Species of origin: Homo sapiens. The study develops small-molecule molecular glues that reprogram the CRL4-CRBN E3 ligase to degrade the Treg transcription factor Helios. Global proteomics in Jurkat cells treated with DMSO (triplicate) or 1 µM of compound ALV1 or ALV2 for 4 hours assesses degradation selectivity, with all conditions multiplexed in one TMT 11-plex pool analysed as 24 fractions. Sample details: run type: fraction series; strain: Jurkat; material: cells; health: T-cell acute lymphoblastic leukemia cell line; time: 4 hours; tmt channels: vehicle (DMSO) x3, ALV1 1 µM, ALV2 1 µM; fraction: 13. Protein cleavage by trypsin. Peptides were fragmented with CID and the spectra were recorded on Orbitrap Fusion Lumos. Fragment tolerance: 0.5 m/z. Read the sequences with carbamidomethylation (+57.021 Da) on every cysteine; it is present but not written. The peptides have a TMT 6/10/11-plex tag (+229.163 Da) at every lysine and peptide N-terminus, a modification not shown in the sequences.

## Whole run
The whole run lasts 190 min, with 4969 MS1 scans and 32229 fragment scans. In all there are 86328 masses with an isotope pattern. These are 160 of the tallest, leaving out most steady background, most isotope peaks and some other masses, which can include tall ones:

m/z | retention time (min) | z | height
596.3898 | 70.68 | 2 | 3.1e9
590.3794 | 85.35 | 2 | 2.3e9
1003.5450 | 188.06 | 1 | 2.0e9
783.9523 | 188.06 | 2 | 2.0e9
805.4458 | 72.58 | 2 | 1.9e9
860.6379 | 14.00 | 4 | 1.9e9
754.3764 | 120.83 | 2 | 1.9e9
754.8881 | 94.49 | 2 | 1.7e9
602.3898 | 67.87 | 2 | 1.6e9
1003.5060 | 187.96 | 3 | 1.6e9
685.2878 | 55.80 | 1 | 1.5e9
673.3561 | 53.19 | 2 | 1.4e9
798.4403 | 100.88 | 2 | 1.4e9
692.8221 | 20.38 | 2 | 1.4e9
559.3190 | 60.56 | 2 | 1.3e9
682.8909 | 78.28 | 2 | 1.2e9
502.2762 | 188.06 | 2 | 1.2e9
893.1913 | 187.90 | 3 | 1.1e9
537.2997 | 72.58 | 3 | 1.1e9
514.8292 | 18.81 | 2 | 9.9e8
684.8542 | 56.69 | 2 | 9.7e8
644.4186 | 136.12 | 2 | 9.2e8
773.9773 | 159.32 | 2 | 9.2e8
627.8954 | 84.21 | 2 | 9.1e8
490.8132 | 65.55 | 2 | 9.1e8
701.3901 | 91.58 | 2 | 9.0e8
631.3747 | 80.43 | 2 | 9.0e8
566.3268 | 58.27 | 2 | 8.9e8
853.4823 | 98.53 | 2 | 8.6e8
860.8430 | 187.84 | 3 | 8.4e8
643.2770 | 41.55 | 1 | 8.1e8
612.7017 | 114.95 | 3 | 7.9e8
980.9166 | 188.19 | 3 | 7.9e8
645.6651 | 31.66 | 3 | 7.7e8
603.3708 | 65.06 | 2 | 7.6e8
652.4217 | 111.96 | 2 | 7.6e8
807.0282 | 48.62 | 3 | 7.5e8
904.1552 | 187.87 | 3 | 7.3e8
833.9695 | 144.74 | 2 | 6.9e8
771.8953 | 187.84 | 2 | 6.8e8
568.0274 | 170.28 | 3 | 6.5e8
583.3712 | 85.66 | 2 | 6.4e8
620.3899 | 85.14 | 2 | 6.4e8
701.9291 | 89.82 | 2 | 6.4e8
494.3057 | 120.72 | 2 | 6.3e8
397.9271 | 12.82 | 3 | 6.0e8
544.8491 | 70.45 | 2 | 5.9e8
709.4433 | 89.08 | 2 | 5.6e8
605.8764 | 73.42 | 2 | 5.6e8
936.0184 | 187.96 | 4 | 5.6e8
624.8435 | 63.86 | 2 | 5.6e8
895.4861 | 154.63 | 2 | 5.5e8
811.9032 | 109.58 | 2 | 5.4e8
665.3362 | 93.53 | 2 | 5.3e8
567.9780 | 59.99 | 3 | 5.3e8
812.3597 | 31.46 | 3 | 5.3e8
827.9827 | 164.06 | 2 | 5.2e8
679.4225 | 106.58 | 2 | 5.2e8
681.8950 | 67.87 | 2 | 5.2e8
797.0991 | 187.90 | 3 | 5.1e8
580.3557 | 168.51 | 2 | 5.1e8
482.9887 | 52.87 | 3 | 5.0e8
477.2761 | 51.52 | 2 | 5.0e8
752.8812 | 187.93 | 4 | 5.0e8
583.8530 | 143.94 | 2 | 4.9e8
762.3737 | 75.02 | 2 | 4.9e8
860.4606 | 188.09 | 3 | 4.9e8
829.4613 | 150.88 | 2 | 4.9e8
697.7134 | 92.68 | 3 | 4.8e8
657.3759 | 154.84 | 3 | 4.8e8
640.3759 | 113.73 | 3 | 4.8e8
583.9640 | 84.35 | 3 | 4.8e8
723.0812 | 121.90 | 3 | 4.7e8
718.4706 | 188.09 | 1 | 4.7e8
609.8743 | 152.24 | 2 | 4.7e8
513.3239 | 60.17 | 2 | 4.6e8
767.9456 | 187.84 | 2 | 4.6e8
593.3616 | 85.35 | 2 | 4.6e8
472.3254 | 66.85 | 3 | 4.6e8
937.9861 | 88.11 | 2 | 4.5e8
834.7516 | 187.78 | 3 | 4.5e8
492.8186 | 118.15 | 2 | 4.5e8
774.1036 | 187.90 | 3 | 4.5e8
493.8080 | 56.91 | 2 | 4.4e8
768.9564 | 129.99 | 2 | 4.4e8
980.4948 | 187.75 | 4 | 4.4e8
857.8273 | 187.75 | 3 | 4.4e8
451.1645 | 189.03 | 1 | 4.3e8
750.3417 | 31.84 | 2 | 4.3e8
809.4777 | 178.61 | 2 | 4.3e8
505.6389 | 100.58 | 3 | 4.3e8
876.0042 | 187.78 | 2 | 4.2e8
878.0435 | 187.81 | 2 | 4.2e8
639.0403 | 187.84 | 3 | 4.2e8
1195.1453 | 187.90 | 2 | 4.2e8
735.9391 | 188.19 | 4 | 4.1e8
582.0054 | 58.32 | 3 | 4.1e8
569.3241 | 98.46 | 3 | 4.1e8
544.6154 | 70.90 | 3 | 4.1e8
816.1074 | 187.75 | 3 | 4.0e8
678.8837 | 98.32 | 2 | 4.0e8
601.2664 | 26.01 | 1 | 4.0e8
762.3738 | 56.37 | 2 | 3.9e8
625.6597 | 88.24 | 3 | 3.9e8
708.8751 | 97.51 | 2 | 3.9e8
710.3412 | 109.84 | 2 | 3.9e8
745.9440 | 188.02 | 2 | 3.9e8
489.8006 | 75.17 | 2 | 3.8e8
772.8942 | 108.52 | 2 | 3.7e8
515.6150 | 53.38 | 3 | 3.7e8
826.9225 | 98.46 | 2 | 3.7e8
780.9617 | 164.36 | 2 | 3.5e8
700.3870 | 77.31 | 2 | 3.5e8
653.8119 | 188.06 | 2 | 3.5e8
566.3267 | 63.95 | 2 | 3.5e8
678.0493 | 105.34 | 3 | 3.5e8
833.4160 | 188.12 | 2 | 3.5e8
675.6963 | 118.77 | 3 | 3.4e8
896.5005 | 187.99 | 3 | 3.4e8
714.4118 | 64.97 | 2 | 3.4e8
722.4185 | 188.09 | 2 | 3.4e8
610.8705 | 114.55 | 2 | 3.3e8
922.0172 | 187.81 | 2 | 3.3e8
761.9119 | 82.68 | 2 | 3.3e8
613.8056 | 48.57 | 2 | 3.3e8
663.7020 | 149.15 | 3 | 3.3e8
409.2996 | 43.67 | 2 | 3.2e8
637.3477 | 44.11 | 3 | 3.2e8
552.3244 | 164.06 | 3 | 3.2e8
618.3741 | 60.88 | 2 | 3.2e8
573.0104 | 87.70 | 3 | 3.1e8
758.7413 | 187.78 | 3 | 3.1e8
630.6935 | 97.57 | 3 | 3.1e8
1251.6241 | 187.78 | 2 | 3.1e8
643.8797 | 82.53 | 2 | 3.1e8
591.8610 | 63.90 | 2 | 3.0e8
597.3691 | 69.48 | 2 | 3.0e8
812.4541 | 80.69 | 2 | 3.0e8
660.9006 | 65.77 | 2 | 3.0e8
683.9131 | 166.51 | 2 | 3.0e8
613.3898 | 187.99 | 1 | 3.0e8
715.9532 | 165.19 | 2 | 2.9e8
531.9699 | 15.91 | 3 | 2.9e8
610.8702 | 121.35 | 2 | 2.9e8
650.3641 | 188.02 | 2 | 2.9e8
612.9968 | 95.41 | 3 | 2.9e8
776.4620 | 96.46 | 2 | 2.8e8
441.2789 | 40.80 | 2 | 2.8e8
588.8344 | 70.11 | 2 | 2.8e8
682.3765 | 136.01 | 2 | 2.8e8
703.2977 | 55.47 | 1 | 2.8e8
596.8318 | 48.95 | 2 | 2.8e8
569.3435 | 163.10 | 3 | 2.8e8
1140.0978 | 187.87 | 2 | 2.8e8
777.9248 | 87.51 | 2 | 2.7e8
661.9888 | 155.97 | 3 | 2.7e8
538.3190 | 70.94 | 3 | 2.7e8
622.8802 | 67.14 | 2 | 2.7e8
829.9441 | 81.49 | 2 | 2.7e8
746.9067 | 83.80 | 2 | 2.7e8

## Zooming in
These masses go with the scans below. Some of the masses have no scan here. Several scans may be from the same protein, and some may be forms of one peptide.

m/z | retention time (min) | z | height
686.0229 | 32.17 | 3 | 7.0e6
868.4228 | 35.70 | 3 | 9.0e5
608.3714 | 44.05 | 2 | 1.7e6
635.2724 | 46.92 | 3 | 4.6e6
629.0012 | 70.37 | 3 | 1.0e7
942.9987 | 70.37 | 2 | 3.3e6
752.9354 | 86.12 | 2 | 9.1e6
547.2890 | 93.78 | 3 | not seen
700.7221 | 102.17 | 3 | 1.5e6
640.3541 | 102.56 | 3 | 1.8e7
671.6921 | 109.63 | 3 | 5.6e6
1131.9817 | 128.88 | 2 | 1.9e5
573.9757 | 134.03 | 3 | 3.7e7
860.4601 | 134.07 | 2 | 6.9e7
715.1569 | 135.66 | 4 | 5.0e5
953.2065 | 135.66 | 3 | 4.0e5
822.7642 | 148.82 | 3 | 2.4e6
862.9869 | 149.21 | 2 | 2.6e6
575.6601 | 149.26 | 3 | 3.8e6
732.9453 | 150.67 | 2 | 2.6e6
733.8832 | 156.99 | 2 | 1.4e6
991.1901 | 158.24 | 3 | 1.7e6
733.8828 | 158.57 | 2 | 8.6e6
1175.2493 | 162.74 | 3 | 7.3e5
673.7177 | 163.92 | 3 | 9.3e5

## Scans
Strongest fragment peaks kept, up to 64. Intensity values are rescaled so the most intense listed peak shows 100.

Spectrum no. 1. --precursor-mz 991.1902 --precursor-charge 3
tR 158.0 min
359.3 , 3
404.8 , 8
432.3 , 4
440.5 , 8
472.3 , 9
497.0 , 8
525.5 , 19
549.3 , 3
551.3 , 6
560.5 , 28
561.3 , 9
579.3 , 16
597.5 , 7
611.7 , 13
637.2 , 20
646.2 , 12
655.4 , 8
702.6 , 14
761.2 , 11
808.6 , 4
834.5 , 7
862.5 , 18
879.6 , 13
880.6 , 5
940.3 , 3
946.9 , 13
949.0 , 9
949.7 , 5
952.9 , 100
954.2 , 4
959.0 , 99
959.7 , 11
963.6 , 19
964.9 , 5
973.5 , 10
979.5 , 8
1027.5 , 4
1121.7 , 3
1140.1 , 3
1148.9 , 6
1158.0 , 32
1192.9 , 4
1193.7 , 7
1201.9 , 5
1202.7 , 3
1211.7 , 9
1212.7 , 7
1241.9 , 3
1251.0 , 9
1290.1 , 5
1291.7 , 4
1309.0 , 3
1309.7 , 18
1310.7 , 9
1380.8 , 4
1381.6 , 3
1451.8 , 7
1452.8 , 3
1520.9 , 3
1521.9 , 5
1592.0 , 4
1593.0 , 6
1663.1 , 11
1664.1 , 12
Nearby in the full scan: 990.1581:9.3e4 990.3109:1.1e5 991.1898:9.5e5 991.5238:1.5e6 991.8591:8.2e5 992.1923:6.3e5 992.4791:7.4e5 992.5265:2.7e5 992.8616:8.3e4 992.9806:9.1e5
Candidate: ELPPAAAIGATSLVAAPHSSSSS[+79.9663]PSK
Confidence: possible, 50%
Alternatives: ELPPAAAIGATSLVAAPHSS[+79.9663]SSSPSK [unlikely, 10%]; ELPPAAAIGATSLVAAPHSSS[+79.9663]SSPSK [unlikely, 10%]; ELPPAAAIGATSLVAAPHS[+79.9663]SSSSPSK [unlikely, 10%]
Too few site-determining ions to place the modification firmly.
Protein: GTPase-activating protein and VPS9 domain-containing protein 1 (GAPVD1, Q14C86)
Fragment annotation under the best match: 472.3: b2, 497.0: b8(2+), 525.5: b9(2+), 560.5: y3, 561.3: y3 isotope, 611.7: b11(2+), 702.6: b13-18(2+), 761.2: b14(2+), 808.6: b6, 879.6: b7, 940.3: b18-18(2+), 949.0: b18(2+), 959.0: p-98(3+), 1158.0: b23-98(2+), 1201.9: y24-98(2+), 1211.7: y10-98, 1241.9: y24-18(2+), 1251.0: y24(2+), 1291.7: y10-18, 1309.7: y10, 1310.7: y10 isotope, 1380.8: y11, 1381.6: y11 isotope, 1451.8: y12, 1520.9: b14, 1592.0: b15, 1663.1: b16, 1664.1: y14

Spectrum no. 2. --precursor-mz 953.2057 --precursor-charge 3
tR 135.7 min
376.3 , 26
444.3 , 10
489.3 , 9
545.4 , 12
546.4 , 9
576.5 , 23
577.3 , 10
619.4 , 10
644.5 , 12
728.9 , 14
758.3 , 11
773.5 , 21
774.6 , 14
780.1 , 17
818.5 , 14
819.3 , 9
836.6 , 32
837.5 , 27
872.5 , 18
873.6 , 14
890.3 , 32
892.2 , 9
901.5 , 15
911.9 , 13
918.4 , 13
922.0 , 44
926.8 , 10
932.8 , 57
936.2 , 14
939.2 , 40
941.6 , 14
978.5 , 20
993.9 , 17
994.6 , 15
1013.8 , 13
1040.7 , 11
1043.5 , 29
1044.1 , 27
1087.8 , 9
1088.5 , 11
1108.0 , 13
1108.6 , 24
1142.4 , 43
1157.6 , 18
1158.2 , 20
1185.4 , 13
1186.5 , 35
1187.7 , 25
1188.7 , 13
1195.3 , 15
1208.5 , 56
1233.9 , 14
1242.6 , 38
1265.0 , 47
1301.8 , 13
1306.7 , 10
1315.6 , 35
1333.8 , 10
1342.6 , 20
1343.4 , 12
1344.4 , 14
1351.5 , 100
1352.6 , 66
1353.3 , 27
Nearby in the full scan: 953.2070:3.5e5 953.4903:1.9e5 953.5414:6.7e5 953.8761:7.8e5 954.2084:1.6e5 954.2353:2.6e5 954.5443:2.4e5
Candidate: TLTVEVSVETIRNPQQQESLK
Confidence: confident, 99%
Alternatives: none
Protein: BAG family molecular chaperone regulator 2 (BAG2, O95816)
Fragment annotation: 376.3: y1, 444.3: b2, 489.3: y2, 545.4: b3, 576.5: y3, 577.3: y3 isotope, 644.5: b4, 728.9: y10(2+), 773.5: b5, 836.6: b13(2+), 872.5: b6, 993.9: y15(2+), 1040.7: b8-18, 1185.4: b19(2+), 1186.5: y8

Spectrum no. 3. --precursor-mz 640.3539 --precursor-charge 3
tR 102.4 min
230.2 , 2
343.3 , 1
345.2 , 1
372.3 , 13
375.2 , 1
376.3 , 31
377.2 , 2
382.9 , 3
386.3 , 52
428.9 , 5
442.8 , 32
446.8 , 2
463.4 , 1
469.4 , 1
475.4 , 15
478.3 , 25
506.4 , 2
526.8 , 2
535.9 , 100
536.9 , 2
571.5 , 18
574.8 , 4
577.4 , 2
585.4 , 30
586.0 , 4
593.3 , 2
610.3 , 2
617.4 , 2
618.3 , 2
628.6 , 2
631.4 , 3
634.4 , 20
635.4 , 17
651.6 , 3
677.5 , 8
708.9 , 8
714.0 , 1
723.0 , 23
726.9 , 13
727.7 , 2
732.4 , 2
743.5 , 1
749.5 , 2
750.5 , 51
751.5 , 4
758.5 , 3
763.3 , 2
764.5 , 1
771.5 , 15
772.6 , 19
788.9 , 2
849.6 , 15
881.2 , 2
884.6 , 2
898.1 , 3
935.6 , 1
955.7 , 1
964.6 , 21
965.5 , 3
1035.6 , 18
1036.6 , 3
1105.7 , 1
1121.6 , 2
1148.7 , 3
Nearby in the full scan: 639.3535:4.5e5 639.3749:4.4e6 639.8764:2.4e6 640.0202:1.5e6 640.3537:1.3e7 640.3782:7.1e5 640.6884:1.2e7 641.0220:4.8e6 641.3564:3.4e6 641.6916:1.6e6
Candidate: IYAGHLADVDCVK
Confidence: confident, 99%
Alternatives: none
Protein: TAF5-like RNA polymerase II p300/CBP-associated factor-associated factor 65 kDa subunit 5L (TAF5L, O75529)
Fragment annotation: 376.3: y1, 377.2: y1 isotope, 386.3: b5(2+), 442.8: b6(2+), 475.4: y2, 478.3: a2 or b7(2+), 535.9: b8(2+), 574.8: y8(2+), 577.4: b3, 585.4: b9(2+), 618.3: y3-17, 723.0: b11(2+), 750.5: y4, 751.5: y4 isotope, 771.5: b5, 772.6: b12(2+), 849.6: y5, 884.6: b6, 964.6: y6, 965.5: y6 isotope, 1035.6: y7, 1036.6: y7 isotope, 1148.7: y8

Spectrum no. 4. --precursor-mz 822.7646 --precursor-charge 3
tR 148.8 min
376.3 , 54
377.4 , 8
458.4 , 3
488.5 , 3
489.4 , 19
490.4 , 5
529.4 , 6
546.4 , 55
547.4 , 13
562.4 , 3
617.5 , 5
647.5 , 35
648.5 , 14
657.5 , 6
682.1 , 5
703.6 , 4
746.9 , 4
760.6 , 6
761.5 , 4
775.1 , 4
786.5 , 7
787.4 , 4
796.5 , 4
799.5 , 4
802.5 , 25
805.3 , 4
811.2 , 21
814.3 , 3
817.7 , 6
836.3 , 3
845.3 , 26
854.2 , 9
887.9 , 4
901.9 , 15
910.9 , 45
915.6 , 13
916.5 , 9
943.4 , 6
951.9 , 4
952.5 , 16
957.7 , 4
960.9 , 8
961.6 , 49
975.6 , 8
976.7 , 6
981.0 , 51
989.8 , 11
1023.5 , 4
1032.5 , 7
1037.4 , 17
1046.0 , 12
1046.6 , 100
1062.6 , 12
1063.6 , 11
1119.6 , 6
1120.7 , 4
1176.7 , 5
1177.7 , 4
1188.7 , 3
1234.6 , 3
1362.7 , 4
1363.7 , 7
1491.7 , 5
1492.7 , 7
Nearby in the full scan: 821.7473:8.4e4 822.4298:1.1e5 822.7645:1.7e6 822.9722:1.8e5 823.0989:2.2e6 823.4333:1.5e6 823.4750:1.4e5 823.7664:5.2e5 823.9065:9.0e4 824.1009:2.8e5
Candidate: DLAGAEEFGGGEEGTGLTGIK
Confidence: confident, 99%
Alternatives: none
Protein: Box C/D snoRNA protein 1 (ZNHIT6, Q9NWK9)
Fragment annotation: 376.3: y1, 377.4: y1 isotope, 458.4: b2, 488.5: y8(2+), 489.4: y2, 490.4: y2 isotope, 546.4: y3, 547.4: y3 isotope, 647.5: y4, 648.5: y4 isotope, 657.5: b5, 682.1: b12(2+), 760.6: y5, 775.1: b14(2+), 786.5: b6, 787.4: b6 isotope, 799.5: y6-18, 817.7: y6, 854.2: b16(2+), 910.9: b17(2+), 915.6: b7, 916.5: b7 isotope, 957.7: y8-18, 975.6: y8, 976.7: y8 isotope, 989.8: b19(2+), 1046.0: b20(2+), 1062.6: b8, 1119.6: b9, 1120.7: b9 isotope, 1176.7: b10, 1177.7: b10 isotope, 1362.7: b12, 1491.7: b13

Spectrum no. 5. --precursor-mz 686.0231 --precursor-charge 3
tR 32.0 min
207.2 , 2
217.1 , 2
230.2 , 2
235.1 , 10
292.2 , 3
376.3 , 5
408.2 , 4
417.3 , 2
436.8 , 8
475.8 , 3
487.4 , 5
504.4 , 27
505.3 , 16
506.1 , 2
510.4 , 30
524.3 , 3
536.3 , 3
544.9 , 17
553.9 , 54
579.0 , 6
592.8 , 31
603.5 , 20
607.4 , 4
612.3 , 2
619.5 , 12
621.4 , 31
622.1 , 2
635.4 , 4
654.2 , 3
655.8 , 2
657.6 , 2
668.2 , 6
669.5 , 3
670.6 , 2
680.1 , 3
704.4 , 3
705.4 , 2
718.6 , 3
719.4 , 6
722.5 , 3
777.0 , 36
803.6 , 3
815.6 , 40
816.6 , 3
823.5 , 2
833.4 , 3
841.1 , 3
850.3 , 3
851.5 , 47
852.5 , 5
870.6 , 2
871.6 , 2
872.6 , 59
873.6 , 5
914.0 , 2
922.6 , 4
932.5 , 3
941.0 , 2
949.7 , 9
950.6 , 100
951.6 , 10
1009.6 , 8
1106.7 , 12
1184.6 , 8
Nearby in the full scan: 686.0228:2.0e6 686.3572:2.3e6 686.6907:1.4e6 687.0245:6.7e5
Candidate: SACSSEVPHGPVDQK
Confidence: confident, 99%
Alternatives: none
Protein: BAG family molecular chaperone regulator 2 (BAG2, O95816)
Fragment annotation: 376.3: y1, 436.8: y6(2+), 475.8: b7(2+), 487.4: y2-17, 504.4: y2, 524.3: b8(2+), 544.9: y8-18(2+), 553.9: y8(2+), 592.8: b9(2+), 603.5: y9(2+), 607.4: a4, 619.5: y3, 621.4: b10(2+), 635.4: b4, 668.2: y10(2+), 704.4: b5-18, 718.6: y4, 719.4: b12(2+), 722.5: b5, 777.0: b13(2+), 815.6: y5, 816.6: y5 isotope, 823.5: a6, 833.4: b6-18, 841.1: b14(2+), 851.5: b6, 852.5: b6 isotope, 870.6: y14(2+), 872.6: y6, 873.6: y6 isotope, 932.5: b7-18, 950.6: b7, 951.6: b7 isotope, 1009.6: y7, 1106.7: y8, 1184.6: b9

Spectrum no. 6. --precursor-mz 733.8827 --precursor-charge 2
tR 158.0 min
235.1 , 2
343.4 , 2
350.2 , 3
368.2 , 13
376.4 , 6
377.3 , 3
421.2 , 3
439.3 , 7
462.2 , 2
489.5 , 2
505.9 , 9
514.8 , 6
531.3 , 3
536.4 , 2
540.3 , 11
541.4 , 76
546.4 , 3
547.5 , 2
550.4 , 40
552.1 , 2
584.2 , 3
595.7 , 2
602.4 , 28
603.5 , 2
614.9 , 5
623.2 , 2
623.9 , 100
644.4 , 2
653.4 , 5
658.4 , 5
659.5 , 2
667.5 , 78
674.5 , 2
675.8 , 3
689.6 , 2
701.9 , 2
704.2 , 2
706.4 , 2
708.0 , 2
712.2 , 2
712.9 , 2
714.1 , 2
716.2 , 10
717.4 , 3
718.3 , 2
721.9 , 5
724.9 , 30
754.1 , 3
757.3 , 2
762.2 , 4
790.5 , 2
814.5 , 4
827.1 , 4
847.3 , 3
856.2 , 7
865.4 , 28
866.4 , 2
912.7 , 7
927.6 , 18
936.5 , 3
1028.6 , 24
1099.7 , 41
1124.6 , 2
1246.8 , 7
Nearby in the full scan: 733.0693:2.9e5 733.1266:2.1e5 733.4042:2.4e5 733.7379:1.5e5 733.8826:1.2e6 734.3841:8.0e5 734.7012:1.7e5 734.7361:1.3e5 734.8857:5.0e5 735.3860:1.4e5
Candidate: LSTAPDLTAFSD
Confidence: confident, 99%
Alternatives: none
Protein: Runt-related transcription factor 1 (RUNX1, Q01196)
Fragment annotation: 343.4: b1, 350.2: y3-18, 368.2: y3, 421.2: y4-18, 439.3: y4, 531.3: b3, 540.3: y5, 602.4: b4, 603.5: b4 isotope, 653.4: y6, 724.9: p-18(2+), 814.5: b6, 865.4: y8, 866.4: y8 isotope, 927.6: b7, 936.5: y9, 1028.6: b8, 1099.7: b9, 1246.8: b10

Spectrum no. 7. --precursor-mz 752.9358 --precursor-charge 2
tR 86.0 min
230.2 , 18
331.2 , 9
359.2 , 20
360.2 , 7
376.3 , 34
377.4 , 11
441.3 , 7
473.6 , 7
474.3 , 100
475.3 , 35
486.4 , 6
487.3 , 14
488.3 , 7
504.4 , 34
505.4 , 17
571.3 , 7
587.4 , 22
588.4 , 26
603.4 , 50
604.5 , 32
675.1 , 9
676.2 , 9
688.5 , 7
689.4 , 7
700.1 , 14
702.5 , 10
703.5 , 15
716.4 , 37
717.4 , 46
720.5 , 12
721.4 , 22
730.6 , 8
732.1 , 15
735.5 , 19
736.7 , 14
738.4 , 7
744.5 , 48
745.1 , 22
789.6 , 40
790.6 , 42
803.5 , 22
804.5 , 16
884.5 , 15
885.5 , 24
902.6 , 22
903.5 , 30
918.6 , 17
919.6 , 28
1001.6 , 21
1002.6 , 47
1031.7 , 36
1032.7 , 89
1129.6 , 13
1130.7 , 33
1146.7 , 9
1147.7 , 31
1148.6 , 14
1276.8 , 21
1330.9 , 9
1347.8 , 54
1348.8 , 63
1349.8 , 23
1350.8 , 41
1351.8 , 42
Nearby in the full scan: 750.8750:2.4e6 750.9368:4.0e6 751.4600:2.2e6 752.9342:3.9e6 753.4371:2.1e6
Candidate: EDLESVVQK
Confidence: confident, 99%
Alternatives: none
Protein: Rab proteins geranylgeranyltransferase component A 1 (CHM, P24386)
Fragment annotation: 331.2: a1, 359.2: b1, 360.2: b1 isotope, 376.3: y1, 377.4: y1 isotope, 474.3: b2, 475.3: b2 isotope, 486.4: y2-18, 487.3: y2-17, 504.4: y2, 587.4: b3, 603.4: y3, 688.5: a4, 702.5: y4, 716.4: b4, 789.6: y5, 803.5: b5, 884.5: b6-18, 902.6: b6, 918.6: y6, 1001.6: b7, 1031.7: y7, 1129.6: b8, 1146.7: y8

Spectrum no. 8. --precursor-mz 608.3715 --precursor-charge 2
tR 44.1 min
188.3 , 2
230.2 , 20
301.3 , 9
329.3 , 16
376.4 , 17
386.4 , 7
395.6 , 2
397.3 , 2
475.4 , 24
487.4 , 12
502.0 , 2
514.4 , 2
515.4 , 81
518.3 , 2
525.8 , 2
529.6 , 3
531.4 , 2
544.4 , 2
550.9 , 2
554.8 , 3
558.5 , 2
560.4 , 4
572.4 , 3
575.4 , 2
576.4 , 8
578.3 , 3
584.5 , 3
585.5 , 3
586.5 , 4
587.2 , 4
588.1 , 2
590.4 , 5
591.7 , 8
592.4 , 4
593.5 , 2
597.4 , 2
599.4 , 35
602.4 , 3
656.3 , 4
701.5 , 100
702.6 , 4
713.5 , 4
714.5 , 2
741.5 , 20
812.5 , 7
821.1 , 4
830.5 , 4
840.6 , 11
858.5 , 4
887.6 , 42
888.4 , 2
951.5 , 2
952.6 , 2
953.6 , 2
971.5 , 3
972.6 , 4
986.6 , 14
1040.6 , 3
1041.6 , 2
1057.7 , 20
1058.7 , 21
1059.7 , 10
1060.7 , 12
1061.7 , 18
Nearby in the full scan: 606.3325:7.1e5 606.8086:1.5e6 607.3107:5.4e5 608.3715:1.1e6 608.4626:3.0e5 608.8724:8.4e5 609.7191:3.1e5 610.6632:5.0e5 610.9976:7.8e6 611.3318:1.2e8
Candidate: VGEPEVK
Confidence: probable, 95%
Alternatives: none
Protein: Box C/D snoRNA protein 1 (ZNHIT6, Q9NWK9)
Fragment annotation: 301.3: a1, 329.3: b1, 376.4: y1, 386.4: b2, 475.4: y2, 487.4: a3, 515.4: b3, 584.5: a4, 586.5: y3-18, 599.4: p-18(2+), 701.5: y4, 702.6: y4 isotope, 713.5: a5, 741.5: b5, 830.5: y5, 840.6: b6, 887.6: y6, 888.4: y6 isotope

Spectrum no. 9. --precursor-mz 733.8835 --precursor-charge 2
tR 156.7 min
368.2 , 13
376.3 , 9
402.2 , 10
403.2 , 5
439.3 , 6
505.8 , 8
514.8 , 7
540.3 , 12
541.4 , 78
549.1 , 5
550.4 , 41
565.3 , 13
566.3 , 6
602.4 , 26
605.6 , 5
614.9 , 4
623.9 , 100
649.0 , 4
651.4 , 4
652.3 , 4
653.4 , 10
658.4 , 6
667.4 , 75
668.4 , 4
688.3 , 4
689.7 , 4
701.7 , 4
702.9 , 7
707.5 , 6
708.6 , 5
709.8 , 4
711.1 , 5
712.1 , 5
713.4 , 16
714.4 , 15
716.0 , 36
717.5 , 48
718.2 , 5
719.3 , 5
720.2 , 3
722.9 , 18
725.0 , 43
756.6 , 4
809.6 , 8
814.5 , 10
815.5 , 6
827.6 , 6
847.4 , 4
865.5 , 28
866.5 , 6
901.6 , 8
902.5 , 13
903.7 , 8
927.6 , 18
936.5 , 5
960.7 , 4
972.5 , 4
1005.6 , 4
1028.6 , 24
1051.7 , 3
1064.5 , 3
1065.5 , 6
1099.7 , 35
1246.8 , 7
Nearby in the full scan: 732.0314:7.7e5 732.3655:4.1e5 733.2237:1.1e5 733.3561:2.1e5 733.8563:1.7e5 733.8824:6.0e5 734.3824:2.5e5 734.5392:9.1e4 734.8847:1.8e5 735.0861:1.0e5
The same precursor as scan 6. The peaks in common include scan 6's b9, b10, y3, y4, y5, y6, y8 and y9.
Candidate: LSTAPDLTAFSD
Confidence: confident, 99%
Alternatives: none
Protein: Runt-related transcription factor 1 (RUNX1, Q01196)
Fragment annotation: 368.2: y3, 439.3: y4, 540.3: y5, 602.4: b4, 653.4: y6, 725.0: p-18(2+), 814.5: b6, 815.5: b6 isotope, 847.4: y8-18, 865.5: y8, 866.5: y8 isotope, 927.6: b7, 936.5: y9, 1028.6: b8, 1099.7: b9, 1246.8: b10

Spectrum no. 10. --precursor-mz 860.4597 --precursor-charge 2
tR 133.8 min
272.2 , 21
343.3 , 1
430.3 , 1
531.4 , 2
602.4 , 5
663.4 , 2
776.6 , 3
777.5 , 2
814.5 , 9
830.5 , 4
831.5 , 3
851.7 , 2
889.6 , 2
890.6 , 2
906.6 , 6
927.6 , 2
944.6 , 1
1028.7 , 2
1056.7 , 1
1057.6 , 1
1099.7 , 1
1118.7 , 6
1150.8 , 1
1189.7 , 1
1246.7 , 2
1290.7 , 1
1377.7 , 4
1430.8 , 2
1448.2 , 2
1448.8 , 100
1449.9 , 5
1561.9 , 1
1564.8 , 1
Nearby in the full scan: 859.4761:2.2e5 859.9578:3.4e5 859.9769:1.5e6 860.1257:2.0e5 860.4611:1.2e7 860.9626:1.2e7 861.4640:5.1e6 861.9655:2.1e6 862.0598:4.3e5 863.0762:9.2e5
Relative to scan 9, the neutral mass is about 253.15 Da heavier. Recurring here: that scan's b4, b6, b7, b8, b9 and b10. Shifted by that mass: scan 9's y6 to 906.6 (y8 here), y8 to 1118.7 (y10 here).
Candidate: LSTAPDLTAFSDPR
Confidence: confident, 99%
Alternatives: none
Protein: Runt-related transcription factor 1 (RUNX1, Q01196)
Fragment annotation: 272.2: y2, 343.3: b1, 531.4: b3, 602.4: b4, 776.6: y7-17, 814.5: b6, 851.7: p-18(2+), 889.6: y8-17, 906.6: y8, 927.6: b7, 1028.7: b8, 1099.7: b9, 1118.7: y10, 1246.7: b10, 1377.7: y13, 1430.8: b12-18, 1448.8: b12, 1449.9: b12 isotope

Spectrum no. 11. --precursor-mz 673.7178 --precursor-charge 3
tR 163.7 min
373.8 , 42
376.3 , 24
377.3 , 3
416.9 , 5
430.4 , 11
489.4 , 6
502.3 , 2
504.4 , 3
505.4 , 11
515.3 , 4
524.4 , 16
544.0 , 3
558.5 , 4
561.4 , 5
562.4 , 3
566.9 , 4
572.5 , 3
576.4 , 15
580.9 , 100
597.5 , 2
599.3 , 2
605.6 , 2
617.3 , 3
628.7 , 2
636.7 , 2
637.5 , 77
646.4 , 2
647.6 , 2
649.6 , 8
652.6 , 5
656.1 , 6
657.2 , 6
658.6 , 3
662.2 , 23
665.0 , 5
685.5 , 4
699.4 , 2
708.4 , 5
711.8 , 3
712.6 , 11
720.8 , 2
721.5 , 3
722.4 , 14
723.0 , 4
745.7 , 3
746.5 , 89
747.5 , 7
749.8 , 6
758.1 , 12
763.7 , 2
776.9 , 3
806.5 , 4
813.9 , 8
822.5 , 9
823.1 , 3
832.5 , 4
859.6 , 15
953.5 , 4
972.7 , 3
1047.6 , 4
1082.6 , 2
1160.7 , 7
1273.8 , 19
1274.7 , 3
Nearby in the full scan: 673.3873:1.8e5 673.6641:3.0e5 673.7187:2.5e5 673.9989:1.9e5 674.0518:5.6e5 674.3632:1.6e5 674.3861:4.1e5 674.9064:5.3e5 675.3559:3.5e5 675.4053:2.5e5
Candidate: ENVIM[+15.9949]SQILPCIK
Confidence: confident, 99%
Alternatives: none
Protein: Serine/threonine-protein phosphatase 2A 65 kDa regulatory subunit A alpha isoform (PPP2R1A, P30153)
Fragment annotation: 373.8: y4(2+), 376.3: y1, 377.3: y1 isotope, 430.4: y5(2+), 489.4: y2, 524.4: b7(2+), 580.9: b8(2+), 637.5: b9(2+), 649.6: y3, 685.5: b4, 746.5: y4, 747.5: y4 isotope, 822.5: b12(2+), 832.5: b5, 859.6: y5, 972.7: y6, 1047.6: b7, 1160.7: b8, 1273.8: b9, 1274.7: b9 isotope

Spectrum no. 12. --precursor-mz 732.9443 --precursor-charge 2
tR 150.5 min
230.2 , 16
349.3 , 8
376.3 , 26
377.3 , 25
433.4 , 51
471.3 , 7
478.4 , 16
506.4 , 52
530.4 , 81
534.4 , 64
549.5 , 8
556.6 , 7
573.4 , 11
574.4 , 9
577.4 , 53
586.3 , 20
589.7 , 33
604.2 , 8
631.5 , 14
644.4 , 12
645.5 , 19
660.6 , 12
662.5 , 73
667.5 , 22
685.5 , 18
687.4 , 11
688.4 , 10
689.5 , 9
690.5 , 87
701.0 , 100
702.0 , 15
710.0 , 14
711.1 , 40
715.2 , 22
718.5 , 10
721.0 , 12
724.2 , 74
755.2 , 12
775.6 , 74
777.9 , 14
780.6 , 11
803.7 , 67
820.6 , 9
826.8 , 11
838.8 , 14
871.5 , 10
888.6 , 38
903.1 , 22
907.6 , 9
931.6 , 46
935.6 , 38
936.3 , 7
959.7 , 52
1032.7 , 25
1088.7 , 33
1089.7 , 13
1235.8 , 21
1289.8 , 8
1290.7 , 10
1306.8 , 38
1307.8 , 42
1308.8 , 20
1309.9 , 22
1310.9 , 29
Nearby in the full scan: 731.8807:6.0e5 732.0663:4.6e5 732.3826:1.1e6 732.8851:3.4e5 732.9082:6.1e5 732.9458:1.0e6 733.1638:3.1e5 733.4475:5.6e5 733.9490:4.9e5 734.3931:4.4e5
Candidate: FEALLQTGK
Confidence: confident, 99%
Alternatives: none
Protein: Interleukin-1 receptor-associated kinase 4 (IRAK4, Q9NWZ3)
Fragment annotation: 349.3: a1, 376.3: y1, 377.3: b1, 433.4: y2, 471.3: y7-18(2+), 478.4: a2, 506.4: b2, 534.4: y3, 549.5: a3, 577.4: b3, 644.4: y4-18, 645.5: y4-17, 662.5: y4, 690.5: b4, 724.2: p-18(2+), 775.6: y5, 803.7: b5, 888.6: y6, 931.6: b6, 959.7: y7, 1032.7: b7, 1088.7: y8, 1089.7: b8

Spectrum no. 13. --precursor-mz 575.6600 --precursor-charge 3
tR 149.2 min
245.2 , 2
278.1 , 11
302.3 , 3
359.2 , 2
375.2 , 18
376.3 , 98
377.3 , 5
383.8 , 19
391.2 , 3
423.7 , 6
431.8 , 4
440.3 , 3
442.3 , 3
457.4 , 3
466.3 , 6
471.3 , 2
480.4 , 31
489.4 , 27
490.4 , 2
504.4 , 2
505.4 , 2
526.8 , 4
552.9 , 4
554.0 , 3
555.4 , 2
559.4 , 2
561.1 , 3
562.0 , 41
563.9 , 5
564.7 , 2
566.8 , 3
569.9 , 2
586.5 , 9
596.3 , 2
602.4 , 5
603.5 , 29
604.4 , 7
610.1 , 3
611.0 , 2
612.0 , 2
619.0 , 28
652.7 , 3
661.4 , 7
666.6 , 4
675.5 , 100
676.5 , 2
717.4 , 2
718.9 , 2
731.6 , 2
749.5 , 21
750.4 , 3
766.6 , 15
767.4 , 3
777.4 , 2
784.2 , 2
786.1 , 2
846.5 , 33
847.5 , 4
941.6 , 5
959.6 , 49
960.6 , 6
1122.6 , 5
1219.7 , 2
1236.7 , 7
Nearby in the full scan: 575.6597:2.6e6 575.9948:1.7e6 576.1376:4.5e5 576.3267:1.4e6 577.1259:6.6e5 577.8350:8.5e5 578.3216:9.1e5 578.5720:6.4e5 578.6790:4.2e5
Candidate: LVCDEIYNIK
Confidence: confident, 99%
Alternatives: none
Protein: eIF-2-alpha kinase GCN2 (EIF2AK4, Q9P2K8)
Fragment annotation: 376.3: y1, 377.3: y1 isotope, 383.8: y4(2+), 423.7: b5(2+), 440.3: y5(2+), 442.3: b2, 480.4: b6(2+), 489.4: y2, 490.4: y2 isotope, 552.9: b7-18(2+), 562.0: b7(2+), 586.5: y3-17, 602.4: b3, 603.5: y3, 604.4: y3 isotope, 619.0: b8(2+), 675.5: b9(2+), 717.4: b4, 749.5: y4-17, 750.4: y4-17 isotope, 766.6: y4, 767.4: y4 isotope, 846.5: b5, 847.5: b5 isotope, 941.6: b6-18, 959.6: b6, 960.6: b6 isotope, 1122.6: b7, 1219.7: b8-17, 1236.7: b8

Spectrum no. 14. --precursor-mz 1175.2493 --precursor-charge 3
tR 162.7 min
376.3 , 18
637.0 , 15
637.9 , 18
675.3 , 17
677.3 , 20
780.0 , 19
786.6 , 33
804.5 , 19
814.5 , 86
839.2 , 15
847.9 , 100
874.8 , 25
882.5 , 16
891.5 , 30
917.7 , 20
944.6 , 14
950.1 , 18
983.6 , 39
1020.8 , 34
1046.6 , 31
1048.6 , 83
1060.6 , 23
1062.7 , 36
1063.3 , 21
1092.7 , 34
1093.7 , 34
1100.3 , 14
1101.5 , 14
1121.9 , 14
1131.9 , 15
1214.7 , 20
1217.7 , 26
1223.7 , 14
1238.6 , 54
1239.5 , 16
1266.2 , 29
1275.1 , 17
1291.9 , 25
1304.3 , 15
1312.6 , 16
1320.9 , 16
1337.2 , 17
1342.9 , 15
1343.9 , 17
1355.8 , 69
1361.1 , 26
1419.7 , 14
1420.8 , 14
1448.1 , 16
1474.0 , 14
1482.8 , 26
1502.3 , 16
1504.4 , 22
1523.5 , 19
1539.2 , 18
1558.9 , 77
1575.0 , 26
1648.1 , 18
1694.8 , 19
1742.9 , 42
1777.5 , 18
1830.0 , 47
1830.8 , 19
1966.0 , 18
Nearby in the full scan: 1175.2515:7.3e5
Candidate: AAQQGEPHPEFSADSPSPGLNMELEDIAK
Confidence: confident, 99%
Alternatives: none
Protein: Regulator of telomere elongation helicase 1 (RTEL1, Q9NZ71)
Fragment annotation: 376.3: y1, 637.9: b10(2+), 780.0: y12(2+), 804.5: y5, 814.5: b6, 847.9: b14(2+), 882.5: b15-18(2+), 891.5: b15(2+), 917.7: y6, 983.6: b17(2+), 1046.6: y7, 1048.6: b8, 1060.6: b19(2+), 1238.6: y21(2+), 1291.9: y9, 1304.3: b23(2+), 1355.8: y23(2+), 1361.1: b24(2+), 1482.8: b26(2+), 1539.2: b27(2+), 1558.9: y12, 1575.0: b28(2+), 1694.8: b14, 1742.9: y14, 1830.0: y15, 1830.8: y15 isotope, 1966.0: b17

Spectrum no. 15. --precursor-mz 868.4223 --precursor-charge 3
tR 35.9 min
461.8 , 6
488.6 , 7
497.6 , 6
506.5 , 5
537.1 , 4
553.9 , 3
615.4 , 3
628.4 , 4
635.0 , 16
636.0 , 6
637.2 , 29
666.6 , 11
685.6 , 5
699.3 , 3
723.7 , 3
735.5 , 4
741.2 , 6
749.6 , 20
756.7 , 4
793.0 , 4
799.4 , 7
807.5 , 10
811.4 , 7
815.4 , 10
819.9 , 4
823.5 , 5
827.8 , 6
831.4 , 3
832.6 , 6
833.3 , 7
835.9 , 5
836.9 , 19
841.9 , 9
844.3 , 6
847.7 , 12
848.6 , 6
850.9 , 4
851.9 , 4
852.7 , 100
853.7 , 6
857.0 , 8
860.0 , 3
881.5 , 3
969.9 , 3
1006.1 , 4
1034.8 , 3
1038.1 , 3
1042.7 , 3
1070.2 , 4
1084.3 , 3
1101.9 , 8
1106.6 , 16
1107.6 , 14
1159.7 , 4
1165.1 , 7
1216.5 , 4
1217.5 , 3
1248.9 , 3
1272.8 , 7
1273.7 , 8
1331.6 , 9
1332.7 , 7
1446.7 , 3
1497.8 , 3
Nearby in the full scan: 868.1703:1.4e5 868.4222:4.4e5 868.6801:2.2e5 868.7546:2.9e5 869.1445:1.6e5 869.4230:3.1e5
Candidate: ASLNHSTAFNPQPQSQM[+15.9949]QDTR
Confidence: confident, 99%
Alternatives: none
Protein: Runt-related transcription factor 1 (RUNX1, Q01196)
Fragment annotation: 615.4: b4, 637.2: b10(2+), 666.6: y11(2+) or y5, 685.6: b11(2+), 723.7: y12(2+), 735.5: b5-17, 749.6: b12(2+), 832.6: y14(2+), 852.7: b14-18(2+), 881.5: y7, 1106.6: y9, 1272.8: b10, 1331.6: y11, 1332.7: y11 isotope, 1497.8: b12

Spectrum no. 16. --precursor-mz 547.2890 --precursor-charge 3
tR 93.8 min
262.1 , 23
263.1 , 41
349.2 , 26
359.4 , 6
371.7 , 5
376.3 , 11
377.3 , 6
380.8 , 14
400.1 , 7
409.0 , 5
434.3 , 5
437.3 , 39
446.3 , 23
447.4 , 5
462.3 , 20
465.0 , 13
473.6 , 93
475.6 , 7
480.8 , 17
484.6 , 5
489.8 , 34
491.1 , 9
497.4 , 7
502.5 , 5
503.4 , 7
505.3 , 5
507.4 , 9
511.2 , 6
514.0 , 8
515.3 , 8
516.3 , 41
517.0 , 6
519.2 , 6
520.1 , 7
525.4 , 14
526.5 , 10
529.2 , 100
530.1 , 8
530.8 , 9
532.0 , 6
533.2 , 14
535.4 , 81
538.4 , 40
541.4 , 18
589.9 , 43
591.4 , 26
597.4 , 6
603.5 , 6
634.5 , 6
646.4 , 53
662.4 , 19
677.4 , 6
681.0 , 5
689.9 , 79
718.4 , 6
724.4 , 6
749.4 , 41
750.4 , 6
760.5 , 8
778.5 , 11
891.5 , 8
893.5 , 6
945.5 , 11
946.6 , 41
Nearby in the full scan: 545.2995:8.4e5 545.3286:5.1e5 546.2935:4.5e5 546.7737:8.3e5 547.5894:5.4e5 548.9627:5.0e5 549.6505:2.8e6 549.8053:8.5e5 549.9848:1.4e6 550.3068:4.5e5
Candidate: ASGMTTLSAELSSR
Confidence: confident, 99%
Alternatives: none
Protein: Runt-related transcription factor 1 (RUNX1, Q01196)
Fragment annotation: 262.1: y2, 349.2: y3, 437.3: b7-18(2+), 446.3: b7(2+), 462.3: y4, 480.8: b8-18(2+), 489.8: b8(2+), 516.3: b9-18(2+), 525.4: b9(2+), 533.2: y10(2+), 541.4: p-18(3+), 589.9: b10(2+), 591.4: y5, 646.4: b11(2+), 662.4: y6, 677.4: b5, 689.9: b12(2+), 724.4: b13-18(2+), 749.4: y7, 760.5: b6-18, 778.5: b6, 891.5: b7, 945.5: y9-18

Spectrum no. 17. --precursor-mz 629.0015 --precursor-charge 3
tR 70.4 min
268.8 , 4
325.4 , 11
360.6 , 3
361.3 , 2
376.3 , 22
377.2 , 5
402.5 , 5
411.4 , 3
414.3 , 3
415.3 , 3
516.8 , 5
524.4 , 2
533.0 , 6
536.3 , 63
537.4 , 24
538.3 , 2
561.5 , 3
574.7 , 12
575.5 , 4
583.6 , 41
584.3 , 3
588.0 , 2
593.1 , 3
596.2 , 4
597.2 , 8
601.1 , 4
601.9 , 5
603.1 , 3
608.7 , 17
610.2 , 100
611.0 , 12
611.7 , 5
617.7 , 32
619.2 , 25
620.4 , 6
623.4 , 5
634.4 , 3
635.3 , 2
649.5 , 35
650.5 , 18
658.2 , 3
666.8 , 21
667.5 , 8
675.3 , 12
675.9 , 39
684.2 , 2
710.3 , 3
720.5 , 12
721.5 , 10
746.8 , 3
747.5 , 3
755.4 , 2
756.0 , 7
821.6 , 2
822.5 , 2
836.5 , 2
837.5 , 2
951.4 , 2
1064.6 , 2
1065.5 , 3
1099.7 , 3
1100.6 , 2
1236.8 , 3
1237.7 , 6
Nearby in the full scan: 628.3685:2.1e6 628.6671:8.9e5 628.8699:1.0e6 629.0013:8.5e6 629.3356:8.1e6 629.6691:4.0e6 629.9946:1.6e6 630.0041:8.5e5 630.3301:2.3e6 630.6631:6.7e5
Candidate: YLQSDNNTALCK
Confidence: confident, 99%
Alternatives: none
Protein: TAF5-like RNA polymerase II p300/CBP-associated factor-associated factor 65 kDa subunit 5L (TAF5L, O75529)
Fragment annotation: 268.8: y2(2+), 325.4: y3(2+), 376.3: y1, 377.2: y1 isotope, 411.4: y5(2+), 536.3: y2, 537.4: y2 isotope, 583.6: b8(2+), 610.2: b9-18(2+), 619.2: b9(2+), 634.4: b3, 649.5: y3, 650.5: y3 isotope, 675.3: b10(2+), 720.5: y4, 755.4: b11(2+), 821.6: y5, 836.5: b5, 1064.6: b7, 1236.8: b9

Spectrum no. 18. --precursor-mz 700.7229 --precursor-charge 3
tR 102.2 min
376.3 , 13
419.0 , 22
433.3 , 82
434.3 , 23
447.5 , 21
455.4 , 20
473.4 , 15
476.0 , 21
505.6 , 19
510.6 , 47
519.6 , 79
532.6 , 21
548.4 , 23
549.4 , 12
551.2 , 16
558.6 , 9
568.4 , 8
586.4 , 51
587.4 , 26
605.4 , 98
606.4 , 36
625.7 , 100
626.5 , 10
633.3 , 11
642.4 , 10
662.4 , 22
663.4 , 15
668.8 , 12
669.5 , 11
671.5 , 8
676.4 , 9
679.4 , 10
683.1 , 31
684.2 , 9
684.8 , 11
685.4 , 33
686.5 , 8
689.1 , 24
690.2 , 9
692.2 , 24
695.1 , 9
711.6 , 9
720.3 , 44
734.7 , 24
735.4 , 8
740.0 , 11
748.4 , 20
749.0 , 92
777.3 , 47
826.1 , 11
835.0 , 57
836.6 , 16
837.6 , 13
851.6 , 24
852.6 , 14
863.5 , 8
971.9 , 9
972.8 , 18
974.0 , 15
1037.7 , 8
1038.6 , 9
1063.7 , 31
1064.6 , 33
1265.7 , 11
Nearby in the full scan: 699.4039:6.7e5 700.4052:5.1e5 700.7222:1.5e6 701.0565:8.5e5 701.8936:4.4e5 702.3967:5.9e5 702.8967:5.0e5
Candidate: TAAILHGGSPDFVGN[+0.9840]GK
Confidence: confident, 98%
Alternatives: none
Protein: eIF-2-alpha kinase GCN2 (EIF2AK4, Q9P2K8)
Fragment annotation: 376.3: y1, 419.0: b6(2+), 433.3: y2, 434.3: y2 isotope, 447.5: b7(2+), 473.4: b3, 476.0: b8(2+), 519.6: b9(2+), 532.6: y8(2+), 548.4: y3, 586.4: b4, 605.4: y4, 606.4: y4 isotope, 625.7: b11(2+), 695.1: p-18(3+), 777.3: b14(2+), 836.6: b6, 851.6: y6, 852.6: y6 isotope, 1037.7: b9, 1063.7: y8

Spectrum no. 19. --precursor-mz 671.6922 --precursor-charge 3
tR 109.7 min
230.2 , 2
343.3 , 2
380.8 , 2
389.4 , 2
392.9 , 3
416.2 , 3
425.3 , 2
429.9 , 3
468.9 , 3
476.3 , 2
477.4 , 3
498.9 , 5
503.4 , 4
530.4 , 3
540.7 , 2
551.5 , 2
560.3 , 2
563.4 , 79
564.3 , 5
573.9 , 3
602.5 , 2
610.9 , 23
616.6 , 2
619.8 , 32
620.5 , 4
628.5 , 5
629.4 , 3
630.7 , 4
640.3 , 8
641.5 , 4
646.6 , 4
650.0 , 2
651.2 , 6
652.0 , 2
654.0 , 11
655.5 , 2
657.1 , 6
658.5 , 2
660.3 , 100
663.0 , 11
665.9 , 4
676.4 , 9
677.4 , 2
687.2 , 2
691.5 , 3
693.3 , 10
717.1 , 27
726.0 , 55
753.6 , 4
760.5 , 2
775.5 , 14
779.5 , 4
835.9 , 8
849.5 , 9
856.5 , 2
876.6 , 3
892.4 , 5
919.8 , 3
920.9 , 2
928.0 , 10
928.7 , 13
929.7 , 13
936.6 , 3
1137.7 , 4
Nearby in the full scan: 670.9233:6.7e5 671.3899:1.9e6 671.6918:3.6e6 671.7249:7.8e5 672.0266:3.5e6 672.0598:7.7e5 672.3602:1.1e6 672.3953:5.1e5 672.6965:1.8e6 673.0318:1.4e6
Candidate: VFTNSASSNTVLPYQR
Confidence: confident, 99%
Alternatives: none
Protein: Myocardin-related transcription factor B (MRTFB, Q9ULH7)
Fragment annotation: 476.3: b2, 563.4: y4, 564.3: y4 isotope, 610.9: b10-18(2+), 619.8: b10(2+), 658.5: y5-18, 660.3: b11-18(2+), 676.4: y5, 677.4: y5 isotope, 691.5: b4, 717.1: b12-18(2+), 726.0: b12(2+), 775.5: y6, 849.5: b6, 876.6: y7, 936.6: b7, 1137.7: b9

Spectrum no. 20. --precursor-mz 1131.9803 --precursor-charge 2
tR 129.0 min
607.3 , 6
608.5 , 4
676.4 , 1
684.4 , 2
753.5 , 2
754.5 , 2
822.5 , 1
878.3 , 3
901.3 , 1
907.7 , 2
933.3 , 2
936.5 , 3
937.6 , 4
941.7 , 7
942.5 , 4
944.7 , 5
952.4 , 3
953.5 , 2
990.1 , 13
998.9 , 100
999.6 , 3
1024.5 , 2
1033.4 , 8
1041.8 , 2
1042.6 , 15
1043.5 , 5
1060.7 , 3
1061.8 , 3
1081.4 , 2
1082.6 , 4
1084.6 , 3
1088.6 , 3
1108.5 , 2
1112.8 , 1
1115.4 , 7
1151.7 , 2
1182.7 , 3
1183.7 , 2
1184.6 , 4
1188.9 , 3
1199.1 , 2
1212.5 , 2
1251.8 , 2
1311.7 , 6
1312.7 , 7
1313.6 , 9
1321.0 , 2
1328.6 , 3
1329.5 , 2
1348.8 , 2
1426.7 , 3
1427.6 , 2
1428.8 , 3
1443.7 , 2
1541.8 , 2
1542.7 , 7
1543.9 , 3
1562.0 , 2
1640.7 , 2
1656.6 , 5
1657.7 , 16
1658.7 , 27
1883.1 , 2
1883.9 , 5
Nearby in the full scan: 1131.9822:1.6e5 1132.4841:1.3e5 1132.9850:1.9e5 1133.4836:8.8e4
Candidate: no peptide assigned

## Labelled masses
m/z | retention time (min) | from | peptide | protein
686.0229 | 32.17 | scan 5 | SACSSEVPHGPVDQK | BAG2
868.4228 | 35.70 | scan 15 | ASLNHSTAFNPQPQSQM[+15.9949]QDTR | RUNX1
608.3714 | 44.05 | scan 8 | VGEPEVK | ZNHIT6
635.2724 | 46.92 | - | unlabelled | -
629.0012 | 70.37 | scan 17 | YLQSDNNTALCK | TAF5L
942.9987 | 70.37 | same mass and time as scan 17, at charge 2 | YLQSDNNTALCK | TAF5L
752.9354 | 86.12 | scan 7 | EDLESVVQK | CHM
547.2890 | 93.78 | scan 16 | ASGMTTLSAELSSR | RUNX1
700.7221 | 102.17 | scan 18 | TAAILHGGSPDFVGN[+0.9840]GK | EIF2AK4
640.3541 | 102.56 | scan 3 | IYAGHLADVDCVK | TAF5L
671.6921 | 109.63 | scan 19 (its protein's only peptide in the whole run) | VFTNSASSNTVLPYQR | MRTFB (rests on one peptide)
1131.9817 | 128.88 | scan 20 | unlabelled | -
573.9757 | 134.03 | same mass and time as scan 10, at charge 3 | LSTAPDLTAFSDPR | RUNX1
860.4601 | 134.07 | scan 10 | LSTAPDLTAFSDPR | RUNX1
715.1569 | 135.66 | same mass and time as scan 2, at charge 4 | TLTVEVSVETIRNPQQQESLK | BAG2
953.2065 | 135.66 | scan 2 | TLTVEVSVETIRNPQQQESLK | BAG2
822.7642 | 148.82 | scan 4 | DLAGAEEFGGGEEGTGLTGIK | ZNHIT6
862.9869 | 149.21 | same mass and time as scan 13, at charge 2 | LVCDEIYNIK | EIF2AK4
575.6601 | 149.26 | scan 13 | LVCDEIYNIK | EIF2AK4
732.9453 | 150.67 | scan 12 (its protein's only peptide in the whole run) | FEALLQTGK | IRAK4 (rests on one peptide)
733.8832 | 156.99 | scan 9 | LSTAPDLTAFSD | RUNX1
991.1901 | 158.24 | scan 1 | ELPPAAAIGATSLVAAPHSSSSS[+79.9663]PSK (site uncertain) | GAPVD1
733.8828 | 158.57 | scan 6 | LSTAPDLTAFSD | RUNX1
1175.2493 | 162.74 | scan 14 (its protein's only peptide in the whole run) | AAQQGEPHPEFSADSPSPGLNMELEDIAK | RTEL1 (rests on one peptide)
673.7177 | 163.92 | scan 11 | ENVIM[+15.9949]SQILPCIK | PPP2R1A

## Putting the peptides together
- Scans 2 and 5: 2 peptides of BAG family molecular chaperone regulator 2 (BAG2, O95816). These scans cover residues 91-111 and 140-154 of its 211 residues.
- Scans 3 and 17: 2 peptides of TAF5-like RNA polymerase II p300/CBP-associated factor-associated factor 65 kDa subunit 5L (TAF5L, O75529). These scans cover residues 178-189 and 421-433 of its 589 residues.
- Scans 4 and 8: 2 peptides of Box C/D snoRNA protein 1 (ZNHIT6, Q9NWK9). These scans cover residues 35-55 and 132-138 of its 470 residues.
- Scans 6, 9, 10, 15 and 16: 4 peptides of Runt-related transcription factor 1 (RUNX1, Q01196). These scans cover residues 224-244 and 280-307 of its 453 residues.
- Scans 13 and 18: 2 peptides of eIF-2-alpha kinase GCN2 (EIF2AK4, Q9P2K8). These scans cover residues 222-238 and 1618-1627 of its 1649 residues.